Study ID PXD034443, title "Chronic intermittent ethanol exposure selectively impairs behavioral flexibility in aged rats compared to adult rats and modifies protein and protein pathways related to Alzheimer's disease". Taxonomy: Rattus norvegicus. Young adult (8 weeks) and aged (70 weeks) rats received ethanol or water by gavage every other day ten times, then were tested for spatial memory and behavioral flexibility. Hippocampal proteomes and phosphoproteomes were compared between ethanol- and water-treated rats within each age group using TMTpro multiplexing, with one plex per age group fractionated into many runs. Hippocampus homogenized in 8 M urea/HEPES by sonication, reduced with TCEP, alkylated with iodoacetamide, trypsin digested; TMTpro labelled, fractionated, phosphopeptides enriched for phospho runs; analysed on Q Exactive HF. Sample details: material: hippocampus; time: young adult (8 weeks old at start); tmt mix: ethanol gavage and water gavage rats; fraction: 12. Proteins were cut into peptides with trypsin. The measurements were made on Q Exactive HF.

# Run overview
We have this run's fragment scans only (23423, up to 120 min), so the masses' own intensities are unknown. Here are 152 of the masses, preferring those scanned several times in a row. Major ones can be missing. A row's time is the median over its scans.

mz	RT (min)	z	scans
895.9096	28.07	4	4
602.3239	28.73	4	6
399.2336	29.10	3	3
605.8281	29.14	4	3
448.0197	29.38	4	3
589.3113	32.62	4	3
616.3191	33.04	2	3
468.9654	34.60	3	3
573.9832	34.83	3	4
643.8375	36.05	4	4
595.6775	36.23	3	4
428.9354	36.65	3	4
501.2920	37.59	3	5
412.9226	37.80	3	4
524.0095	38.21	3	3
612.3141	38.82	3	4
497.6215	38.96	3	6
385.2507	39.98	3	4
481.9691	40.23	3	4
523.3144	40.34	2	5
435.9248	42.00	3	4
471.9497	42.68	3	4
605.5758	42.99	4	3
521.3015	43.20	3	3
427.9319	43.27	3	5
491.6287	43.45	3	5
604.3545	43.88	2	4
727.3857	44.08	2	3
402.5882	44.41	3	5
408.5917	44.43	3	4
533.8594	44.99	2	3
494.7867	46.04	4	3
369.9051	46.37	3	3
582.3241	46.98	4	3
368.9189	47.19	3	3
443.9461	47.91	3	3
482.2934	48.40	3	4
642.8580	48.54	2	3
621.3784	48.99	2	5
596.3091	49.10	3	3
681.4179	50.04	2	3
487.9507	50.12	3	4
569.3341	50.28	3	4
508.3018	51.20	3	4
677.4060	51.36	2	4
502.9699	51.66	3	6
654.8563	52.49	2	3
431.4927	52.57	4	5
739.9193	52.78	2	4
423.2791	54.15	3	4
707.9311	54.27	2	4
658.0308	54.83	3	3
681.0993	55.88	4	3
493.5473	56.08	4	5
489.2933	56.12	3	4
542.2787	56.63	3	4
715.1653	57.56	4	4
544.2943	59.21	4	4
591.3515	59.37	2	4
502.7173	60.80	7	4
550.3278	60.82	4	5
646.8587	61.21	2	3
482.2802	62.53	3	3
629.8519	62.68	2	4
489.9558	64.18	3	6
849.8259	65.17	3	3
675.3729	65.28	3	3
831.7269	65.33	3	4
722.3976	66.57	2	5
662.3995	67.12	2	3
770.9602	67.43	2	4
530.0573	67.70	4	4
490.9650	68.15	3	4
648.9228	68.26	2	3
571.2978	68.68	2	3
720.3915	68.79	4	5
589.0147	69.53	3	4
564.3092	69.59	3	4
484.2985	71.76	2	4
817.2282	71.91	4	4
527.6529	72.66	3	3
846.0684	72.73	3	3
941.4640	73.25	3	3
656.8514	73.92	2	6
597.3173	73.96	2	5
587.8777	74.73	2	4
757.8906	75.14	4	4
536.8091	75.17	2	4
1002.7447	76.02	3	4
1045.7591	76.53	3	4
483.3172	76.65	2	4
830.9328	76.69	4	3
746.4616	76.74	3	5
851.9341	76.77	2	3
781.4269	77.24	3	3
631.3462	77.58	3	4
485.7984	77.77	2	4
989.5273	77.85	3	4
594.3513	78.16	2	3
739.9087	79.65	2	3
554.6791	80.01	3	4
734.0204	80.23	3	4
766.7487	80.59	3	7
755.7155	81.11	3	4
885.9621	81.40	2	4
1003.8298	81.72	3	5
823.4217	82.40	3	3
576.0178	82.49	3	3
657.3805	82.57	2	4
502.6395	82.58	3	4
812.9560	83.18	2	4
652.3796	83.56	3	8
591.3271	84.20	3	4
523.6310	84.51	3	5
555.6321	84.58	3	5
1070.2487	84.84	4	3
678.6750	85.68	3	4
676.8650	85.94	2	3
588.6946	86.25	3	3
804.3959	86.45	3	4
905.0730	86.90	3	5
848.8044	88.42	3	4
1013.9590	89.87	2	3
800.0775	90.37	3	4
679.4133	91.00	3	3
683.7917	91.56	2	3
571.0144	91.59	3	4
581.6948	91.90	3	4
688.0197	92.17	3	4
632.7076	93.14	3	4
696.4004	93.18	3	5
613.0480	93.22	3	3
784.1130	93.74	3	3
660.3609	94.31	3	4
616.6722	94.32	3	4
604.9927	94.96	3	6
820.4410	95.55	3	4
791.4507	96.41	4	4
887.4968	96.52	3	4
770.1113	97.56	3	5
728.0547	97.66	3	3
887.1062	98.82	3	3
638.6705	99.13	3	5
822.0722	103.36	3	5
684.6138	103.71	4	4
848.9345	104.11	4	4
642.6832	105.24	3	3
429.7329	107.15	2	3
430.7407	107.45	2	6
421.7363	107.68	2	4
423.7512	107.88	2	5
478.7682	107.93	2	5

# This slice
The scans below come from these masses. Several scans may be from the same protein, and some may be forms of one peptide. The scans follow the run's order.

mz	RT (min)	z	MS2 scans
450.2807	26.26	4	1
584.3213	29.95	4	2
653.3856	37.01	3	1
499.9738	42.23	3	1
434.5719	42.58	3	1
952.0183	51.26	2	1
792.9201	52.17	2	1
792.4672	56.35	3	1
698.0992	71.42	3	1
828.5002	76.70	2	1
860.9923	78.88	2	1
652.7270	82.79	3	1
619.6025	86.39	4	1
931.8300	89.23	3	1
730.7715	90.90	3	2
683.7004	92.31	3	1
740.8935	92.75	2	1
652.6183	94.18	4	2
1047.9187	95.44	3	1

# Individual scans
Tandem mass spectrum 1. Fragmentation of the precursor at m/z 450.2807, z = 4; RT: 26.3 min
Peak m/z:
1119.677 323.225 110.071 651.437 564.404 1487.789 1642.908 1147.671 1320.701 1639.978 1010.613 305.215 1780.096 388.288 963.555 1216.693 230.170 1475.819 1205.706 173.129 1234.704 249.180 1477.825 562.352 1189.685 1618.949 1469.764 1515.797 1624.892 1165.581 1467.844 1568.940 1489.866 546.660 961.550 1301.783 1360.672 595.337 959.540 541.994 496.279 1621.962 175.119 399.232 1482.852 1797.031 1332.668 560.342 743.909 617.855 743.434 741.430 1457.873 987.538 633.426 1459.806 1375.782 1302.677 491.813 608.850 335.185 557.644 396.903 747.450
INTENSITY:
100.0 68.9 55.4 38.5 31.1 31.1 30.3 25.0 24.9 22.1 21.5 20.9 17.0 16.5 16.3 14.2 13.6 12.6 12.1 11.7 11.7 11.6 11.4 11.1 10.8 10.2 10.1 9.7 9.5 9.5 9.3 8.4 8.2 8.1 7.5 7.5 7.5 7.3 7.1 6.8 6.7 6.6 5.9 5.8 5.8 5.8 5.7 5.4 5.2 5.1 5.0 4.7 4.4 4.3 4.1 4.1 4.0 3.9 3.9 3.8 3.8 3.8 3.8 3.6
ID: [+304.2071]-K[+304.2071]ESGHSLK[+304.2071], very likely
Protein: Sorting and assembly machinery component 50 homolog (Samm50, Q6AXV4)
Peaks accounted for: a5 1119.677 | imm(H) 110.071 | y3 651.437 | y2 564.404 | b5 1147.671 | b4 1010.613 | cleaved tag 305.215 | b6-18 1216.693 | b6 1234.704 | b6(2+) 617.855 | y3-18 633.426 | b6-18(2+) 608.850

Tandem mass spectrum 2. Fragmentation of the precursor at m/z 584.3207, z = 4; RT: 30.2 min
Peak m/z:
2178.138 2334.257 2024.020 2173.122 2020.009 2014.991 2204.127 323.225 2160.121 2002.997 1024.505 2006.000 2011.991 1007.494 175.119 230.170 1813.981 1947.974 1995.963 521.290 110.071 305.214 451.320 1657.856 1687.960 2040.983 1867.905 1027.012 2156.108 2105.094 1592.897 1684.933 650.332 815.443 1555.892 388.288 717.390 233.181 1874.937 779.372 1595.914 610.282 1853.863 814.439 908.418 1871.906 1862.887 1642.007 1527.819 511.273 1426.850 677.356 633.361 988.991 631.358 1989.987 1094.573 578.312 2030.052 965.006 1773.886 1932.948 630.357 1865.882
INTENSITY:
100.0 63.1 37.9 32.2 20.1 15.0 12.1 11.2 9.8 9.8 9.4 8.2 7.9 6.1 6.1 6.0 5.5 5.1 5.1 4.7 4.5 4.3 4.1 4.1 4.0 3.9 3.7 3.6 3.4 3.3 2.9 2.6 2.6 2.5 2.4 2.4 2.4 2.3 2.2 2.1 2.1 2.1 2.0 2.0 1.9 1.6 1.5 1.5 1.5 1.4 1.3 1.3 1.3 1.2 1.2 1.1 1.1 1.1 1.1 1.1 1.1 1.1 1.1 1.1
ID: [+304.2071]-TDEEEEK[+304.2071]EK[+304.2071]ER, very likely
Protein: Inactive tyrosine-protein kinase PEAK1 (Peak1, D4A563)
Peaks accounted for: precursor 2334.257 | y1 175.119 | y9 1813.981 | b2 521.290 | cleaved tag 305.214 | y8 1684.933 | b3 650.332 | y7 1555.892 | b4 779.372 | b5 908.418 | y6 1426.850 | y10(2+) 965.006

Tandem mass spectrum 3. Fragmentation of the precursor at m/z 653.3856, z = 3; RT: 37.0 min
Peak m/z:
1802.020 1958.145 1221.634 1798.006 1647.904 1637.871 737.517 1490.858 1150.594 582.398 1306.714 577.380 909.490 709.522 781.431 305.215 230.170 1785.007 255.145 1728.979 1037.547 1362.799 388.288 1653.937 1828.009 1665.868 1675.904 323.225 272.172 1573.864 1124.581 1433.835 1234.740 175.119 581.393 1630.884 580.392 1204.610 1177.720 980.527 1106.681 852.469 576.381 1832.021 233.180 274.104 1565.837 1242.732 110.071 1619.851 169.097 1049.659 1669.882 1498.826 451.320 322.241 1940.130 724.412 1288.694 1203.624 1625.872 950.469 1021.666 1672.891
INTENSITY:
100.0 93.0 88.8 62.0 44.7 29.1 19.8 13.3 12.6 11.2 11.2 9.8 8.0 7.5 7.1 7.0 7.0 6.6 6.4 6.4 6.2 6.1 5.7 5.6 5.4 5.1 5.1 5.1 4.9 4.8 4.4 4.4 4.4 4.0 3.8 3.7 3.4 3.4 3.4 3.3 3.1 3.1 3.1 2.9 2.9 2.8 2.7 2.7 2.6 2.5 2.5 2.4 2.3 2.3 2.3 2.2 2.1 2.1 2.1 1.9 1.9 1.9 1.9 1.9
ID: [+304.2071]-K[+304.2071]PSGAGAGAGAGPVPR, near certain
Protein: Tyrosine-protein kinase receptor (Alk, F1LRZ0)
Peaks accounted for: precursor 1958.145 | y15 1221.634 | b1 737.517 | b12 1490.858 | y11 909.490 | a1 709.522 | y9 781.431 | cleaved tag 305.215 | y2-17 255.145 | y13 1037.547 | b10 1362.799 | y2 272.172 | y14 1124.581 | b11 1433.835 | b8 1234.740 | y1 175.119 | y15-17 1204.610 | b7 1177.720 | y12 980.527 | b6 1106.681 | y10 852.469 | b5 1049.659 | y8 724.412 | y15-18 1203.624 | a5 1021.666

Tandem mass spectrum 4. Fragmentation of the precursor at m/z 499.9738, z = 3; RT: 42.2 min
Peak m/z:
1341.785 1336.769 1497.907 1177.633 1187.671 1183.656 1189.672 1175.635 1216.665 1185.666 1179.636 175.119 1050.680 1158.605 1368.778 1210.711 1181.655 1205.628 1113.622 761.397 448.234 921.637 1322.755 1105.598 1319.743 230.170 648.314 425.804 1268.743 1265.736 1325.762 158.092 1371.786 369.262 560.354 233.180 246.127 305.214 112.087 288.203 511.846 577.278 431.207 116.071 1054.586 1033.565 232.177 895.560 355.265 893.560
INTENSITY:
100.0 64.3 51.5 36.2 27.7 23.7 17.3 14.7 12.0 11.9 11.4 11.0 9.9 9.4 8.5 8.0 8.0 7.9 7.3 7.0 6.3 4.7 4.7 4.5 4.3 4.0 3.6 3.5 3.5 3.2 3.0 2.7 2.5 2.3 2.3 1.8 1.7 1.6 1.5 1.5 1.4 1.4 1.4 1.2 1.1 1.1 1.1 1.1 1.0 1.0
ID: [+304.2071]-K[+304.2071]LAEC[+57.0215]IR, very likely
Protein: Sorting and assembly machinery component 50 homolog (Samm50, Q6AXV4)
Peaks accounted for: precursor 1497.907 | y1 175.119 | b4 1050.680 | b5 1210.711 | y6 761.397 | y3 448.234 | b3 921.637 | y5 648.314 | b2(2+) 425.804 | y1-17 158.092 | b1(2+) 369.262 | cleaved tag 305.214 | imm(R-17) 112.087 | y2 288.203 | y4 577.278 | y3-17 431.207

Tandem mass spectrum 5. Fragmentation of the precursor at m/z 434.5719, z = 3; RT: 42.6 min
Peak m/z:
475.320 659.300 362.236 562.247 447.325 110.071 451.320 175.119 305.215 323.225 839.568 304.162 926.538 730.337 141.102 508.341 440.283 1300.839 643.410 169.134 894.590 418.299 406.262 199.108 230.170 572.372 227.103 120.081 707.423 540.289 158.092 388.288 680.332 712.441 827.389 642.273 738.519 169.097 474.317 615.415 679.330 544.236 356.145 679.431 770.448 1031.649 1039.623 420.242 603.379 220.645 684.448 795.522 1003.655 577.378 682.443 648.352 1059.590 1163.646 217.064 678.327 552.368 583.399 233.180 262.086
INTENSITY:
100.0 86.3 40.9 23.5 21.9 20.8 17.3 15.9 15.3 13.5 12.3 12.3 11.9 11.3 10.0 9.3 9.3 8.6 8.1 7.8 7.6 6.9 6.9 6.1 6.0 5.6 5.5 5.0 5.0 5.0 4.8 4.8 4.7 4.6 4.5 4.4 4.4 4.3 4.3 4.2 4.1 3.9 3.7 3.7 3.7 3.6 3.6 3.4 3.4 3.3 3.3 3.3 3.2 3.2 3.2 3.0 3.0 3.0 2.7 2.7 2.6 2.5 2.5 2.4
ID: [+304.2071]-GIPAPEEER, near certain
Protein: Activator of 90 kDa heat shock protein ATPase homolog 1 (Ahsa1, M0R811)
Peaks accounted for: b2 475.320 | y5 659.300 | b1 362.236 | y4 562.247 | a2 447.325 | y1 175.119 | cleaved tag 305.215 | y2 304.162 | y6 730.337 | int(PA-28) 141.102 | b4 643.410 | int(PE-28) 199.108 | b3 572.372 | int(PE) 227.103 | y1-17 158.092 | y7 827.389 | y5-17 642.273 | int(PA) 169.097 | a4 615.415 | y4-18 544.236 | int(PEE) 356.145

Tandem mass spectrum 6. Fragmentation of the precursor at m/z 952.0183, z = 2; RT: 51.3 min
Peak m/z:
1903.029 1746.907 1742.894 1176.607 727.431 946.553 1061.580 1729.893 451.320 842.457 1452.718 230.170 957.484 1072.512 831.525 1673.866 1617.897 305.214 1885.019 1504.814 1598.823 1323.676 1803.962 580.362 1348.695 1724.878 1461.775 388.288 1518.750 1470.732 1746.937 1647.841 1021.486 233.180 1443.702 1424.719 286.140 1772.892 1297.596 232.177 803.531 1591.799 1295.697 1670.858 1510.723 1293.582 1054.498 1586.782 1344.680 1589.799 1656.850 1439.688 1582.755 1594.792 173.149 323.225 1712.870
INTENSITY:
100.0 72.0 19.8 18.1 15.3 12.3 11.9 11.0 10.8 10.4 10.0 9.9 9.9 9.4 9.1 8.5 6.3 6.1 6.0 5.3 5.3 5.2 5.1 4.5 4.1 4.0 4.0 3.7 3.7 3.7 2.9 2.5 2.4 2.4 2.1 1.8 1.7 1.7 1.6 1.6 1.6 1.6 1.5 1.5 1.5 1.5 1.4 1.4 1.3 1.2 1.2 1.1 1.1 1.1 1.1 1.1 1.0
ID: VGELK[+304.2071]DDDFEK[+304.2071], near certain
Protein: Dual specificity mitogen-activated protein kinase kinase 1 (Map2k1, Q01986)
Peaks accounted for: precursor 1903.029 | b8 1176.607 | y3 727.431 | b6 946.553 | b7 1061.580 | y1 451.320 | y4 842.457 | b10 1452.718 | y5 957.484 | y6 1072.512 | b5 831.525 | y8 1617.897 | cleaved tag 305.214 | y7 1504.814 | b9 1323.676 | y10 1803.962 | y2 580.362 | y9 1746.937 | a10 1424.719 | b3 286.140 | a5 803.531 | y6-18 1054.498

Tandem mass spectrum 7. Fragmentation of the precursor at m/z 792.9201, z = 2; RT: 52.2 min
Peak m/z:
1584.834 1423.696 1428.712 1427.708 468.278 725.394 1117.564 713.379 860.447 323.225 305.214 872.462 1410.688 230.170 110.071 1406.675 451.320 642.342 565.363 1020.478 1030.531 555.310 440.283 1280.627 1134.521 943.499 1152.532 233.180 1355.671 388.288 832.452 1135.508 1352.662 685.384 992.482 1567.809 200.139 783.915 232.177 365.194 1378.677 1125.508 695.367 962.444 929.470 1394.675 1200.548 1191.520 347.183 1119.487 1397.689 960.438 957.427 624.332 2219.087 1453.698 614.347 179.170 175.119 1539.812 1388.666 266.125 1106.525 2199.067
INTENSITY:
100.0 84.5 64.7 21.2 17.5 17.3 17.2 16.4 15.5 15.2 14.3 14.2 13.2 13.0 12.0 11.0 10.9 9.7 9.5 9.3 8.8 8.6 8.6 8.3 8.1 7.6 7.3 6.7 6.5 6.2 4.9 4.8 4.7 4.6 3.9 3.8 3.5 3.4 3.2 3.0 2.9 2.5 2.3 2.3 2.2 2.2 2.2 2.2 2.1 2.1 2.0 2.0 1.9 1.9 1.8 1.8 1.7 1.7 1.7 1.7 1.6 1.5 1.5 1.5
ID: [+304.2071]-YSSAFC[+57.0215]NK[+304.2071], near certain
Protein: Tumor suppressor candidate 3 (Tusc3, A0A0G2KAE2)
Peaks accounted for: precursor 1584.834 | b1 468.278 | y3 725.394 | y7 1117.564 | b4 713.379 | b5 860.447 | cleaved tag 305.214 | y4 872.462 | y1 451.320 | b3 642.342 | y2 565.363 | b6 1020.478 | y6 1030.531 | b2 555.310 | a1 440.283 | b7 1134.521 | y5 943.499 | a5 832.452 | a4 685.384 | a6 992.482 | precursor-18(2+) 783.915 | b4-18 695.367 | b3-18 624.332 | a3 614.347 | a7 1106.525

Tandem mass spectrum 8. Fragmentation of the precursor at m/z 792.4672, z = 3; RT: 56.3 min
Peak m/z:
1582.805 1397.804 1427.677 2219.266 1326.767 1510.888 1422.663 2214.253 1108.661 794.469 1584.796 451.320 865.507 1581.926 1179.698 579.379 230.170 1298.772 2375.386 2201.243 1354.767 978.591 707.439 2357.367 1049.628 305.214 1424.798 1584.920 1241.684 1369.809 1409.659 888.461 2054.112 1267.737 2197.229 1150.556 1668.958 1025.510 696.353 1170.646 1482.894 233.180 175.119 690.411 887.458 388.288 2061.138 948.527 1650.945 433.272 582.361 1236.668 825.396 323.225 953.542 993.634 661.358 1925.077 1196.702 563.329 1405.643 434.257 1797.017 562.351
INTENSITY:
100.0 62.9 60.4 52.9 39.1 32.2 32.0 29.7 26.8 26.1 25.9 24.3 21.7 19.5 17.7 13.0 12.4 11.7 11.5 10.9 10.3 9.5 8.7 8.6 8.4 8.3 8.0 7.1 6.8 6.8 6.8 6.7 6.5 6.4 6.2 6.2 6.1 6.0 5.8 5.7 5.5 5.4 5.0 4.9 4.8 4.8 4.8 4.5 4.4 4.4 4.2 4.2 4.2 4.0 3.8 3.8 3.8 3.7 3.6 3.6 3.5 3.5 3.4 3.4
ID: [+304.2071]-QK[+304.2071]QDAFALASQQK[+304.2071], near certain
Protein: 3-ketoacyl-CoA thiolase A, peroxisomal (Acaa1a, P21775) (or a close relative)
Peaks accounted for: b7 1397.804 | b6 1326.767 | b8 1510.888 | b4 1108.661 | y4 794.469 | y1 451.320 | y5 865.507 | b9 1581.926 | b5 1179.698 | y2 579.379 | a6 1298.772 | precursor 2375.386 | y6 978.591 | y3 707.439 | y7 1049.628 | cleaved tag 305.214 | a7 1369.809 | y9 1267.737 | b10 1668.958 | a8 1482.894 | y3-17 690.411 | b10-18 1650.945 | b1 433.272 | b3 993.634 | b12 1925.077 | y8 1196.702 | b11 1797.017 | y2-17 562.351
Another precursor seems to contribute: [+304.2071]-EFDELSPSAQR/2 at m/z 791.91, with y1 175.119 | b3 696.353 | b4 825.396 | y8 887.458 | b6 1025.510

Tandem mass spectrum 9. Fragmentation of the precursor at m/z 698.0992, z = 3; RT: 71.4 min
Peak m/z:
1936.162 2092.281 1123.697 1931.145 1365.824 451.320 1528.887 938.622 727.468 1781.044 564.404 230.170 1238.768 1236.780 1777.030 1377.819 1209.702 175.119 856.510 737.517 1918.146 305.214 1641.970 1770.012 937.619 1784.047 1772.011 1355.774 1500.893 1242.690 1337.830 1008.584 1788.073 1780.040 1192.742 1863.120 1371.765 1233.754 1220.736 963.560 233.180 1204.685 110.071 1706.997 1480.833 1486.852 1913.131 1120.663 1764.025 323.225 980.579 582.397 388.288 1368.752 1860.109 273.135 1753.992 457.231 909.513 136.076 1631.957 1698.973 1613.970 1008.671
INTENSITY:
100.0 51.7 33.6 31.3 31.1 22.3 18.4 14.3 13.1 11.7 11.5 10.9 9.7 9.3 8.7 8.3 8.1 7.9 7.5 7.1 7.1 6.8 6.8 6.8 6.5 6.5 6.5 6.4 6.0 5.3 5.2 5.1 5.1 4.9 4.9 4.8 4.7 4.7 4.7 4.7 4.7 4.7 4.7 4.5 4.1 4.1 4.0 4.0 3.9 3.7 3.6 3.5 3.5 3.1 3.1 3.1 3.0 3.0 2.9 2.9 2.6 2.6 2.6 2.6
ID: [+304.2071]-K[+304.2071]LGTDLEYLK[+304.2071], near certain
Protein: UDP-N-acetylglucosamine--peptide N-acetylglucosaminyltransferase 110 kDa subunit (Ogt, P56558)
Peaks accounted for: precursor 2092.281 | b5 1123.697 | b7 1365.824 | y1 451.320 | b8 1528.887 | y3 727.468 | y2 564.404 | b6 1236.780 | y4 856.510 | b1 737.517 | cleaved tag 305.214 | b9 1641.970 | y9 1355.774 | a8 1500.893 | y8 1242.690 | a7 1337.830 | imm(Y) 136.076 | a9 1613.970 | b4 1008.671

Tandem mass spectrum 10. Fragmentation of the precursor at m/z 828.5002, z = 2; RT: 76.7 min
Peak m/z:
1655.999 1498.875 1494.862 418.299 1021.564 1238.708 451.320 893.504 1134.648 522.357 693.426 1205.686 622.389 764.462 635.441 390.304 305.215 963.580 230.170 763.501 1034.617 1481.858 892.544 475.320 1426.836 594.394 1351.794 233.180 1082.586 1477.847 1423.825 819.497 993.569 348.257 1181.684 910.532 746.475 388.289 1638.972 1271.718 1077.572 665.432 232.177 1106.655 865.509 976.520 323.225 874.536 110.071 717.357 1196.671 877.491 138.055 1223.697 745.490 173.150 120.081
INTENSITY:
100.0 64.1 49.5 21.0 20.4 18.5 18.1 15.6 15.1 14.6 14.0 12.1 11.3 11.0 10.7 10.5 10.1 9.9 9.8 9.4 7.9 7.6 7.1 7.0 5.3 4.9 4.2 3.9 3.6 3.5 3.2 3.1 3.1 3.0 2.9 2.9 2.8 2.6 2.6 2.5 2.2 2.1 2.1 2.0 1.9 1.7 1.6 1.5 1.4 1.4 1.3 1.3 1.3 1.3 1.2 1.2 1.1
ID: [+304.2071]-IGFAAEQLAK[+304.2071], near certain
Protein: Tumor suppressor candidate 3 (Tusc3, A0A0G2KAE2)
Peaks accounted for: precursor 1655.999 | b1 418.299 | b7 1021.564 | y9 1238.708 | y1 451.320 | b6 893.504 | b8 1134.648 | y2 522.357 | b4 693.426 | b9 1205.686 | b3 622.389 | b5 764.462 | y3 635.441 | a1 390.304 | cleaved tag 305.215 | y6 963.580 | y4 763.501 | y7 1034.617 | y5 892.544 | b2 475.320 | a3 594.394 | precursor-18(2+) 819.497 | a7 993.569 | y8 1181.684 | y4-17 746.475 | a4 665.432 | a8 1106.655 | a6 865.509 | y5-18 874.536 | y4-18 745.490 | imm(F) 120.081

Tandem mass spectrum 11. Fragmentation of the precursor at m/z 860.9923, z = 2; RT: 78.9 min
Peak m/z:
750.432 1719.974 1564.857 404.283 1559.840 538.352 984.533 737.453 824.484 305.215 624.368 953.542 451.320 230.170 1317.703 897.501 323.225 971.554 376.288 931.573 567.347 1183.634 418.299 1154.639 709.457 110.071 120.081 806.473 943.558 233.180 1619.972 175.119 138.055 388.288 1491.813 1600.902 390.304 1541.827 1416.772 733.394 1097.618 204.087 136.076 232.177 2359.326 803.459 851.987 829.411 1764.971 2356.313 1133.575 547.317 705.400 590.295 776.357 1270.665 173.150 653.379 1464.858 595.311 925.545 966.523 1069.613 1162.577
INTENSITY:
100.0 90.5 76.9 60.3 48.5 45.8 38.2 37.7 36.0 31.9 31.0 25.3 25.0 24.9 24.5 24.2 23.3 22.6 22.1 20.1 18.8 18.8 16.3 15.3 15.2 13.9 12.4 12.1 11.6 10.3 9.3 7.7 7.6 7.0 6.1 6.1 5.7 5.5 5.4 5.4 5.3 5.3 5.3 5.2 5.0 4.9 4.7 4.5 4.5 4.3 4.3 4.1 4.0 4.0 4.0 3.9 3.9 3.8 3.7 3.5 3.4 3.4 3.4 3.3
ID: [+304.2071]-VYGISFPDSK[+304.2071], near certain
Protein: threonine--tRNA ligase (Tars3, A0A8I6AAW1)
Peaks accounted for: y4 750.432 | b1 404.283 | y2 538.352 | y6 984.533 | b4 737.453 | b5 824.484 | cleaved tag 305.215 | b3 624.368 | b6-18 953.542 | y1 451.320 | y9 1317.703 | y5 897.501 | b6 971.554 | a1 376.288 | b2 567.347 | b8 1183.634 | y8 1154.639 | a4 709.457 | imm(F) 120.081 | b5-18 806.473 | a6 943.558 | y7 1097.618 | imm(Y) 136.076 | precursor-18(2+) 851.987 | b9 1270.665 | y3 653.379 | y6-18 966.523

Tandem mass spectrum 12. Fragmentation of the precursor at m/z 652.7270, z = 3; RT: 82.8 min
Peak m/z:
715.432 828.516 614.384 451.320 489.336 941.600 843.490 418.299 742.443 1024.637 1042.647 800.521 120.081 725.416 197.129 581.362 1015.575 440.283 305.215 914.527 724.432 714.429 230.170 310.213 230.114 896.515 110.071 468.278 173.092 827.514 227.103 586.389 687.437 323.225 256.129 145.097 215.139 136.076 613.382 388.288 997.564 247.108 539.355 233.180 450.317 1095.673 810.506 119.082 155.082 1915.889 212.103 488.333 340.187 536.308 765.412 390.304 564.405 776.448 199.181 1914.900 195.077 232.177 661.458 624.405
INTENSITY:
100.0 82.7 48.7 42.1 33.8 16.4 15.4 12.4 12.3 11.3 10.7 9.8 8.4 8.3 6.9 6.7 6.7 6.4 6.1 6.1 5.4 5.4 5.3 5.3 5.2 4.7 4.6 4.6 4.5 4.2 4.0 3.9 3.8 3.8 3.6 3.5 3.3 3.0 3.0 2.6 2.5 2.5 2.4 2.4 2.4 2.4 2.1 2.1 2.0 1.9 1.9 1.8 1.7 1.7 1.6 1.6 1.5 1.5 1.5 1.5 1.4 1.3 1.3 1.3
ID: [+304.2071]-LAPEIITATQYK[+304.2071], near certain
Protein: Inactive tyrosine-protein kinase PEAK1 (Peak1, D4A563)
Peaks accounted for: b4 715.432 | b5 828.516 | y2 614.384 | y1 451.320 | b2 489.336 | b6 941.600 | y4 843.490 | b1 418.299 | y3 742.443 | b7-18 1024.637 | b7 1042.647 | a5 800.521 | y3-17 725.416 | int(IT-18) 197.129 | y6 1015.575 | cleaved tag 305.215 | y5 914.527 | y3-18 724.432 | int(TQ) 230.114 | y5-18 896.515 | int(TA) 173.092 | int(PE) 227.103 | b3 586.389 | a4 687.437 | int(TA-28) 145.097 | int(IT) 215.139 | imm(Y) 136.076 | y6-18 997.564 | b8-18 1095.673 | b5-18 810.506 | int(TA-18) 155.082 | int(TQ-18) 212.103 | int(PEI) 340.187 | a1 390.304

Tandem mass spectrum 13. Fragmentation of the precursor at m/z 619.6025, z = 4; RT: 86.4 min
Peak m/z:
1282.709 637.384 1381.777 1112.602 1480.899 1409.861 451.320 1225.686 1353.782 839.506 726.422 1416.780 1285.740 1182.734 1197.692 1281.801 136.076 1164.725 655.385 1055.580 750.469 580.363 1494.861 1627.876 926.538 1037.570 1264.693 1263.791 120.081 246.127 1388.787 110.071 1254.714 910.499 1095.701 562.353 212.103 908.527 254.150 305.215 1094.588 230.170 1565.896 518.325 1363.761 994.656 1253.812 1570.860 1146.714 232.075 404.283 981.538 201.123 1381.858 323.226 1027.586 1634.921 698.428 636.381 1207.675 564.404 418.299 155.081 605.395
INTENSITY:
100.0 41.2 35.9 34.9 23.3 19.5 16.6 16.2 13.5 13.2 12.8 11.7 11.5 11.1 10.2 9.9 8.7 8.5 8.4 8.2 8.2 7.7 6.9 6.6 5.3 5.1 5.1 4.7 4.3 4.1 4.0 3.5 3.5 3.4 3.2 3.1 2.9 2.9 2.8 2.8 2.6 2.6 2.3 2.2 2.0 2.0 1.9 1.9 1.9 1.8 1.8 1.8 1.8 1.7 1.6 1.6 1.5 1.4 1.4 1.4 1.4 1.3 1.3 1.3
ID: [+304.2071]-VNHALSEGLGVIAC[+57.0215]IGEK[+304.2071], near certain
Protein: Triosephosphate isomerase (Tpi1, P48500)
Peaks accounted for: b10 1282.709 | y3 637.384 | b11 1381.777 | b8 1112.602 | y1 451.320 | b9 1225.686 | a11 1353.782 | b5 839.506 | b4 726.422 | a9 1197.692 | b3 655.385 | b7 1055.580 | y4 750.469 | y2 580.363 | b12 1494.861 | b6 926.538 | b7-18 1037.570 | b10-18 1264.693 | imm(H) 110.071 | a10 1254.714 | y5 910.499 | y2-18 562.353 | b6-18 908.527 | cleaved tag 305.215 | b8-18 1094.588 | b13 1565.896 | b2 518.325 | b11-18 1363.761 | int(AC[+57.0215]) 232.075 | b1 404.283 | y6 981.538 | int(LS) 201.123 | a7 1027.586 | a4 698.428 | b9-18 1207.675

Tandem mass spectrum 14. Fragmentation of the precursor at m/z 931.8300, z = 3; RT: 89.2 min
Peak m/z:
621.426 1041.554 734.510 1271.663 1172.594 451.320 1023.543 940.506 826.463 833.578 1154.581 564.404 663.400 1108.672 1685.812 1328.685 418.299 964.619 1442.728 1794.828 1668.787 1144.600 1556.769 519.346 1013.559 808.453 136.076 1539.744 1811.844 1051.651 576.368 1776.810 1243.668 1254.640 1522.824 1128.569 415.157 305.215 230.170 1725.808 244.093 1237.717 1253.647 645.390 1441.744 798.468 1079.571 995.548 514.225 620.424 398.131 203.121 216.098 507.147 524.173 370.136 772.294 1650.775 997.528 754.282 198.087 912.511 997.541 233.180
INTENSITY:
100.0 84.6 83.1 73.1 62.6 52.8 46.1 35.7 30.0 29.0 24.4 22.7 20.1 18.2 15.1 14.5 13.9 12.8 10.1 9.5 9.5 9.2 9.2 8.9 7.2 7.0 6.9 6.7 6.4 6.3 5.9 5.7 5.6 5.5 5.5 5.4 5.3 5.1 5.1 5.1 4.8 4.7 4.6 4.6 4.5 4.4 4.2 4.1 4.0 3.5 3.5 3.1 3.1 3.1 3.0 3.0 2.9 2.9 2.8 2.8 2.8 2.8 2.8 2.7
ID: [+304.2071]-LTGSYNTMVGNNEGSMVLGLK[+304.2071], near certain
Protein: Sorting and assembly machinery component 50 homolog (Samm50, Q6AXV4)
Peaks accounted for: y3 621.426 | b7 1041.554 | y4 734.510 | b9 1271.663 | b8 1172.594 | y1 451.320 | b7-18 1023.543 | b6 940.506 | b5 826.463 | y5 833.578 | b8-18 1154.581 | y2 564.404 | b4 663.400 | y8 1108.672 | b13 1685.812 | b10 1328.685 | b1 418.299 | y6 964.619 | b11 1442.728 | b13-17 1668.787 | a8 1144.600 | b12 1556.769 | b2 519.346 | a7 1013.559 | b5-18 808.453 | imm(Y) 136.076 | b12-17 1539.744 | b15-18 1811.844 | y7 1051.651 | b3 576.368 | a9 1243.668 | b9-17 1254.640 | y12 1522.824 | int(GNNE) 415.157 | cleaved tag 305.215 | b14-17 1725.808 | int(NE) 244.093 | y9 1237.717 | b9-18 1253.647 | b4-18 645.390 | a5 798.468 | int(NT) 216.098 | int(NT-18) 198.087 | a6 912.511

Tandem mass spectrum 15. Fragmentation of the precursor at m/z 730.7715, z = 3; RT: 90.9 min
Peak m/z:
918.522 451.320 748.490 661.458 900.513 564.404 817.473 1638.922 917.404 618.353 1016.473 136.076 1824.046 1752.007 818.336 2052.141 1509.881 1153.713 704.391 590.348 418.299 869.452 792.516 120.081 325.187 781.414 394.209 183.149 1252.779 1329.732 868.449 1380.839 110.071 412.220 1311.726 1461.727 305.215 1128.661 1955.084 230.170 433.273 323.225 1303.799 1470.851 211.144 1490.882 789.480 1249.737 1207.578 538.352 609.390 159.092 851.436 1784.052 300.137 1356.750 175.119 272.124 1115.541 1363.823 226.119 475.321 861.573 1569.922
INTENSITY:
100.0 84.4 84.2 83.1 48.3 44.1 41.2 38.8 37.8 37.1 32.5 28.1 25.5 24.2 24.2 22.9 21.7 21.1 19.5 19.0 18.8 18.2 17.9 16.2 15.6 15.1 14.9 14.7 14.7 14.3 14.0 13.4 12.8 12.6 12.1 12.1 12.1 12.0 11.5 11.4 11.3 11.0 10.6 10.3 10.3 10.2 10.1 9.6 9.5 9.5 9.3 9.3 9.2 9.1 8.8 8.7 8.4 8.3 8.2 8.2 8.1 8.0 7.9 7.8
ID: [+304.2071]-GLN[+0.9840]GGITPLNSISPLK[+304.2071], near certain
Protein: Cytoplasmic polyadenylation element binding protein 4 (Cpeb4, A0A0G2K3Y6)
Peaks accounted for: b7 918.522 | y1 451.320 | y4 748.490 | y3 661.458 | b7-18 900.513 | y2 564.404 | b6 817.473 | b5 704.391 | b3 590.348 | int(PLN) 325.187 | int(PL-28) 183.149 | b11 1329.732 | int(PLNS) 412.220 | b11-18 1311.726 | cleaved tag 305.215 | b9 1128.661 | int(PL) 211.144 | a6 789.480 | b2 475.321 | y5 861.573

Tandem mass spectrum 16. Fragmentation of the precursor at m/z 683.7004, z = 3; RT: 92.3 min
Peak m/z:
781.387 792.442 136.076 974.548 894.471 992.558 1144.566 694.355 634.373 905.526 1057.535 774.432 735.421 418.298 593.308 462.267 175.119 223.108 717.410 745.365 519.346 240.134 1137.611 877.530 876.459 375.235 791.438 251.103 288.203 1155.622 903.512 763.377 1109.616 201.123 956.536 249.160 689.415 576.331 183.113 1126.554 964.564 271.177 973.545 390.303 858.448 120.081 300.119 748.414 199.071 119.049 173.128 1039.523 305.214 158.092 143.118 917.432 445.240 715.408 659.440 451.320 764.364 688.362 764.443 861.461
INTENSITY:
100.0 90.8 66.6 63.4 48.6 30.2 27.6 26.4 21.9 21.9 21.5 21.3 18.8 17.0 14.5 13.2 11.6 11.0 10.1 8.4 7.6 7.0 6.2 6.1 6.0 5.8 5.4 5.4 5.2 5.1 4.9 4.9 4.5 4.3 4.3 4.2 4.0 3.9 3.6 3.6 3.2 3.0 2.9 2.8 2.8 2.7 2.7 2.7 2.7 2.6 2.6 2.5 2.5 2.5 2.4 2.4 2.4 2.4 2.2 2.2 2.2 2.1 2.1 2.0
ID: [+304.2071]-ITDTGLSYLSTMSSLR, near certain
Protein: F-box/LRR-repeat protein 16 (Fbxl16, Q5MJ12)
Peaks accounted for: y7 781.387 | b5 792.442 | imm(Y) 136.076 | b7-18 974.548 | y8 894.471 | b7 992.558 | y10 1144.566 | y6 694.355 | b3 634.373 | b6 905.526 | y9 1057.535 | b5-18 774.432 | b4 735.421 | b1 418.298 | y5 593.308 | y4 462.267 | y1 175.119 | int(SY-28) 223.108 | b4-18 717.410 | b2 519.346 | b8-18 1137.611 | a6 877.530 | y8-18 876.459 | y3 375.235 | int(SY) 251.103 | y2 288.203 | b8 1155.622 | y7-18 763.377 | int(LS) 201.123 | int(LS-18) 183.113 | y10-18 1126.554 | a7 964.564 | y2-17 271.177 | a1 390.303 | int(LS-28) 173.128 | y9-18 1039.523 | cleaved tag 305.214 | y1-17 158.092 | y4-17 445.240 | y7-17 764.364 | a5 764.443
Another precursor seems to contribute: [+304.2071]-EAALVDMVNDGVEDLR/3 at m/z 684.02, with b3 576.331 | y6 688.362 | b4 689.415 | b6 903.512 | y8 917.432

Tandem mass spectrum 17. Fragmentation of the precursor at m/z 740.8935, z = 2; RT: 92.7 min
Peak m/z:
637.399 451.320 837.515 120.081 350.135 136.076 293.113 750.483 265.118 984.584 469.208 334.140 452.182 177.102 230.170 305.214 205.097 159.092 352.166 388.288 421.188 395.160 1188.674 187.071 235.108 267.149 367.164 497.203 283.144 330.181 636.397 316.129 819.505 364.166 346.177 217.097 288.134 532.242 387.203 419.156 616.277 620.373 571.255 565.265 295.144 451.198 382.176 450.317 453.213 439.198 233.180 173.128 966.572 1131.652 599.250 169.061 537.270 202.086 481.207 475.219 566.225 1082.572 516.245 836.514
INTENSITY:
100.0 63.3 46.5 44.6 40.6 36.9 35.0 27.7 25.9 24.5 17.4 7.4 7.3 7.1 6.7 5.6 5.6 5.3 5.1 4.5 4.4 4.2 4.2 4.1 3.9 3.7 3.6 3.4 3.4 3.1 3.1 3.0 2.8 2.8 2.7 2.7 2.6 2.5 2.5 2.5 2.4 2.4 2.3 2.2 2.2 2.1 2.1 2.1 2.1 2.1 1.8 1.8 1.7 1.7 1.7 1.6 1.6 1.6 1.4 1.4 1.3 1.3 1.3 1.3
ID: YEGFFSLWK[+304.2071], near certain
Protein: Mitochondrial 2-oxoglutarate/malate carrier protein (Slc25a11, P97700)
Peaks accounted for: y2 637.399 | y1 451.320 | y4 837.515 | imm(F) 120.081 | b3 350.135 | imm(Y) 136.076 | b2 293.113 | y3 750.483 | a2 265.118 | y5 984.584 | a4 469.208 | int(EGF) 334.140 | int(GF-28) 177.102 | cleaved tag 305.214 | int(GF) 205.097 | imm(W) 159.092 | int(GFF) 352.166 | y7 1188.674 | int(EG) 187.071 | int(FS) 235.108 | int(FF-28) 267.149 | b4 497.203 | int(EGF-18) 316.129 | y4-18 819.505 | int(FFS-18) 364.166 | int(FS-18) 217.097 | int(SLW) 387.203 | y2-17 620.373 | int(FF) 295.144 | int(FFS) 382.176 | int(GFFS) 439.198 | y5-18 966.572 | y6 1131.652 | int(EG-18) 169.061 | int(EGFF) 481.207

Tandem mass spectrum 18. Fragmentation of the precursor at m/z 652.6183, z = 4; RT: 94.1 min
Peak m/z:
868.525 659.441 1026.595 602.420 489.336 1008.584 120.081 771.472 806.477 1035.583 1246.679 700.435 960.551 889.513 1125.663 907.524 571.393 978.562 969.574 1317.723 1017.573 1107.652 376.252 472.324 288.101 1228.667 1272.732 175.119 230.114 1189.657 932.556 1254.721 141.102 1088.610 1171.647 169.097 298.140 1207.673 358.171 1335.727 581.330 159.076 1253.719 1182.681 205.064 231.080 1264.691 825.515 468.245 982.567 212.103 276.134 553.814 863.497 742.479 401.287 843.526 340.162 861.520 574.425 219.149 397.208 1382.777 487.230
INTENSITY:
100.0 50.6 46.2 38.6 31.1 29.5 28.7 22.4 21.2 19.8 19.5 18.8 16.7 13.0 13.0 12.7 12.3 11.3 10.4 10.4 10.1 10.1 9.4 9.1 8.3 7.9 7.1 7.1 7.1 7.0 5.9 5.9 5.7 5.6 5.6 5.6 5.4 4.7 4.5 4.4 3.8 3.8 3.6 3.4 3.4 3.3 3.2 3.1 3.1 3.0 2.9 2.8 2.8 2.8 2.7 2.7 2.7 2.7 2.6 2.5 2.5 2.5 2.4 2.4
ID: [+304.2071]-ALIGM[+15.9949]TAGATGAFVGTPAEVALIR, near certain
Protein: a variant or close relative of Mitochondrial 2-oxoglutarate/malate carrier protein (Slc25a11, P97700)
Peaks accounted for: y8 868.525 | b4 659.441 | y10 1026.595 | b3 602.420 | b2 489.336 | y10-18 1008.584 | imm(F) 120.081 | y7 771.472 | b5 806.477 | b8 1035.583 | b11-18 1246.679 | y6 700.435 | b7-18 960.551 | b6-18 889.513 | y11 1125.663 | b6 907.524 | y5 571.393 | b7 978.562 | y9 969.574 | b12-18 1317.723 | b8-18 1017.573 | y11-18 1107.652 | b1 376.252 | y4 472.324 | y12 1272.732 | y1 175.119 | int(TAG) 230.114 | b10-18 1189.657 | y12-18 1254.721 | int(PA-28) 141.102 | b9-18 1088.610 | int(PA) 169.097 | int(PAE) 298.140 | b10 1207.673 | b12 1335.727 | int(PAEVAL) 581.330 | int(TG) 159.076 | int(GM[+15.9949]) 205.064 | b11 1264.691 | int(PAEVA) 468.245 | int(TAG-18) 212.103 | int(GAF) 276.134 | b5-64 742.479 | y3 401.287 | b6-64 843.526 | a3 574.425 | int(PAEV) 397.208 | y14-18 1382.777

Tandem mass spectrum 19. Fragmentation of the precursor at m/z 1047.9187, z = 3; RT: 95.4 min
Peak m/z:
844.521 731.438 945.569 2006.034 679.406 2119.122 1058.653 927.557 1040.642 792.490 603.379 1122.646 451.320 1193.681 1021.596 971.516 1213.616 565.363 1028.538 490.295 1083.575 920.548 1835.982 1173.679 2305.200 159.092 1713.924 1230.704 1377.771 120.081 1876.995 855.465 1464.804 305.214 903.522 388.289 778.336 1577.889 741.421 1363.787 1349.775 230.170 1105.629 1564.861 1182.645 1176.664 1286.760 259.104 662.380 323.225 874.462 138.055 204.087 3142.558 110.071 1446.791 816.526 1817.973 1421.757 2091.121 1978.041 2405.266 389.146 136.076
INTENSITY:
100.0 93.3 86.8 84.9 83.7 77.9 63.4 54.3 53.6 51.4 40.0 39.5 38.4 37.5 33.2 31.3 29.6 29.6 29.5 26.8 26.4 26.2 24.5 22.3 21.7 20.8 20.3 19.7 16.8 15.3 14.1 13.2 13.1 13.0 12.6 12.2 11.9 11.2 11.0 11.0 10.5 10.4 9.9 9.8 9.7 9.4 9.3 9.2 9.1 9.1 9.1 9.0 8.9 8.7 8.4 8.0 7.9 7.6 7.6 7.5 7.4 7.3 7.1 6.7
ID: [+304.2071]-GQIQITIN[+0.9840]GFSISNGLATTQINNK[+304.2071], near certain
Protein: UDP-N-acetylglucosamine--peptide N-acetylglucosaminyltransferase 110 kDa subunit (Ogt, P56558)
Peaks accounted for: b5 844.521 | b4 731.438 | b6 945.569 | y3 679.406 | b7 1058.653 | b6-18 927.557 | b7-18 1040.642 | y4 792.490 | b3 603.379 | y7 1122.646 | y1 451.320 | y8 1193.681 | y6 1021.596 | y2 565.363 | b2 490.295 | y5 920.548 | b15 1835.982 | b8 1173.679 | b9 1230.704 | b10 1377.771 | imm(F) 120.081 | b11 1464.804 | cleaved tag 305.214 | y5-17 903.522 | b12 1577.889 | y10 1363.787 | a10 1349.775 | y12 1564.861 | y8-17 1176.664 | int(SNG) 259.104 | y3-17 662.380 | b11-18 1446.791 | a5 816.526 | b15-18 1817.973

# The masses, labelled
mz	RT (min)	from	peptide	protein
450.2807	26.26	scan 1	[+304.2071]-K[+304.2071]ESGHSLK[+304.2071]	Samm50
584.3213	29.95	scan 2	[+304.2071]-TDEEEEK[+304.2071]EK[+304.2071]ER	Peak1
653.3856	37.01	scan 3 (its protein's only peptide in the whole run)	[+304.2071]-K[+304.2071]PSGAGAGAGAGPVPR	Alk (rests on one peptide)
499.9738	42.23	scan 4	[+304.2071]-K[+304.2071]LAEC[+57.0215]IR	Samm50
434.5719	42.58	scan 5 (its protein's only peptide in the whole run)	[+304.2071]-GIPAPEEER	Ahsa1 (rests on one peptide)
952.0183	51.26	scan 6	VGELK[+304.2071]DDDFEK[+304.2071]	Map2k1
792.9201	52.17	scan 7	[+304.2071]-YSSAFC[+57.0215]NK[+304.2071]	Tusc3
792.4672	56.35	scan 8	[+304.2071]-QK[+304.2071]QDAFALASQQK[+304.2071]	Acaa1a (or a close relative)
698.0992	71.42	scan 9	[+304.2071]-K[+304.2071]LGTDLEYLK[+304.2071]	Ogt
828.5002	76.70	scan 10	[+304.2071]-IGFAAEQLAK[+304.2071]	Tusc3
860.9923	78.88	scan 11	[+304.2071]-VYGISFPDSK[+304.2071]	Tars3
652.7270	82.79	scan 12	[+304.2071]-LAPEIITATQYK[+304.2071]	Peak1
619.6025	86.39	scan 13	[+304.2071]-VNHALSEGLGVIAC[+57.0215]IGEK[+304.2071]	Tpi1
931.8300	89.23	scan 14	[+304.2071]-LTGSYNTMVGNNEGSMVLGLK[+304.2071]	Samm50
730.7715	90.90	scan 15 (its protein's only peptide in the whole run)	[+304.2071]-GLN[+0.9840]GGITPLNSISPLK[+304.2071]	Cpeb4 (rests on one peptide)
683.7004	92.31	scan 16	[+304.2071]-ITDTGLSYLSTMSSLR	Fbxl16
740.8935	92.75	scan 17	YEGFFSLWK[+304.2071]	Slc25a11
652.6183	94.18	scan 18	[+304.2071]-ALIGM[+15.9949]TAGATGAFVGTPAEVALIR	a variant or close relative of Slc25a11
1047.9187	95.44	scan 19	[+304.2071]-GQIQITIN[+0.9840]GFSISNGLATTQINNK[+304.2071]	Ogt

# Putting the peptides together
- Scans 1, 4 and 14: 3 peptides of Sorting and assembly machinery component 50 homolog (Samm50, Q6AXV4). These scans cover residues 128-148, 248-255 and 417-423 of its 469 residues.
- Scans 2 and 12: 2 peptides of Inactive tyrosine-protein kinase PEAK1 (Peak1, D4A563). These scans cover residues 934-944 and 1564-1575 of its 1733 residues.
- Scans 7 and 10: 2 peptides of Tumor suppressor candidate 3 (Tusc3, A0A0G2KAE2). These scans cover residues 118-125 and 171-180 of its 348 residues.
- Scans 9 and 19: 2 peptides of UDP-N-acetylglucosamine--peptide N-acetylglucosaminyltransferase 110 kDa subunit (Ogt, P56558). These scans cover residues 783-806 and 972-981 of its 1036 residues.
- Scans 17 and 18: 2 peptides of Mitochondrial 2-oxoglutarate/malate carrier protein (Slc25a11, P97700) or of its close relatives.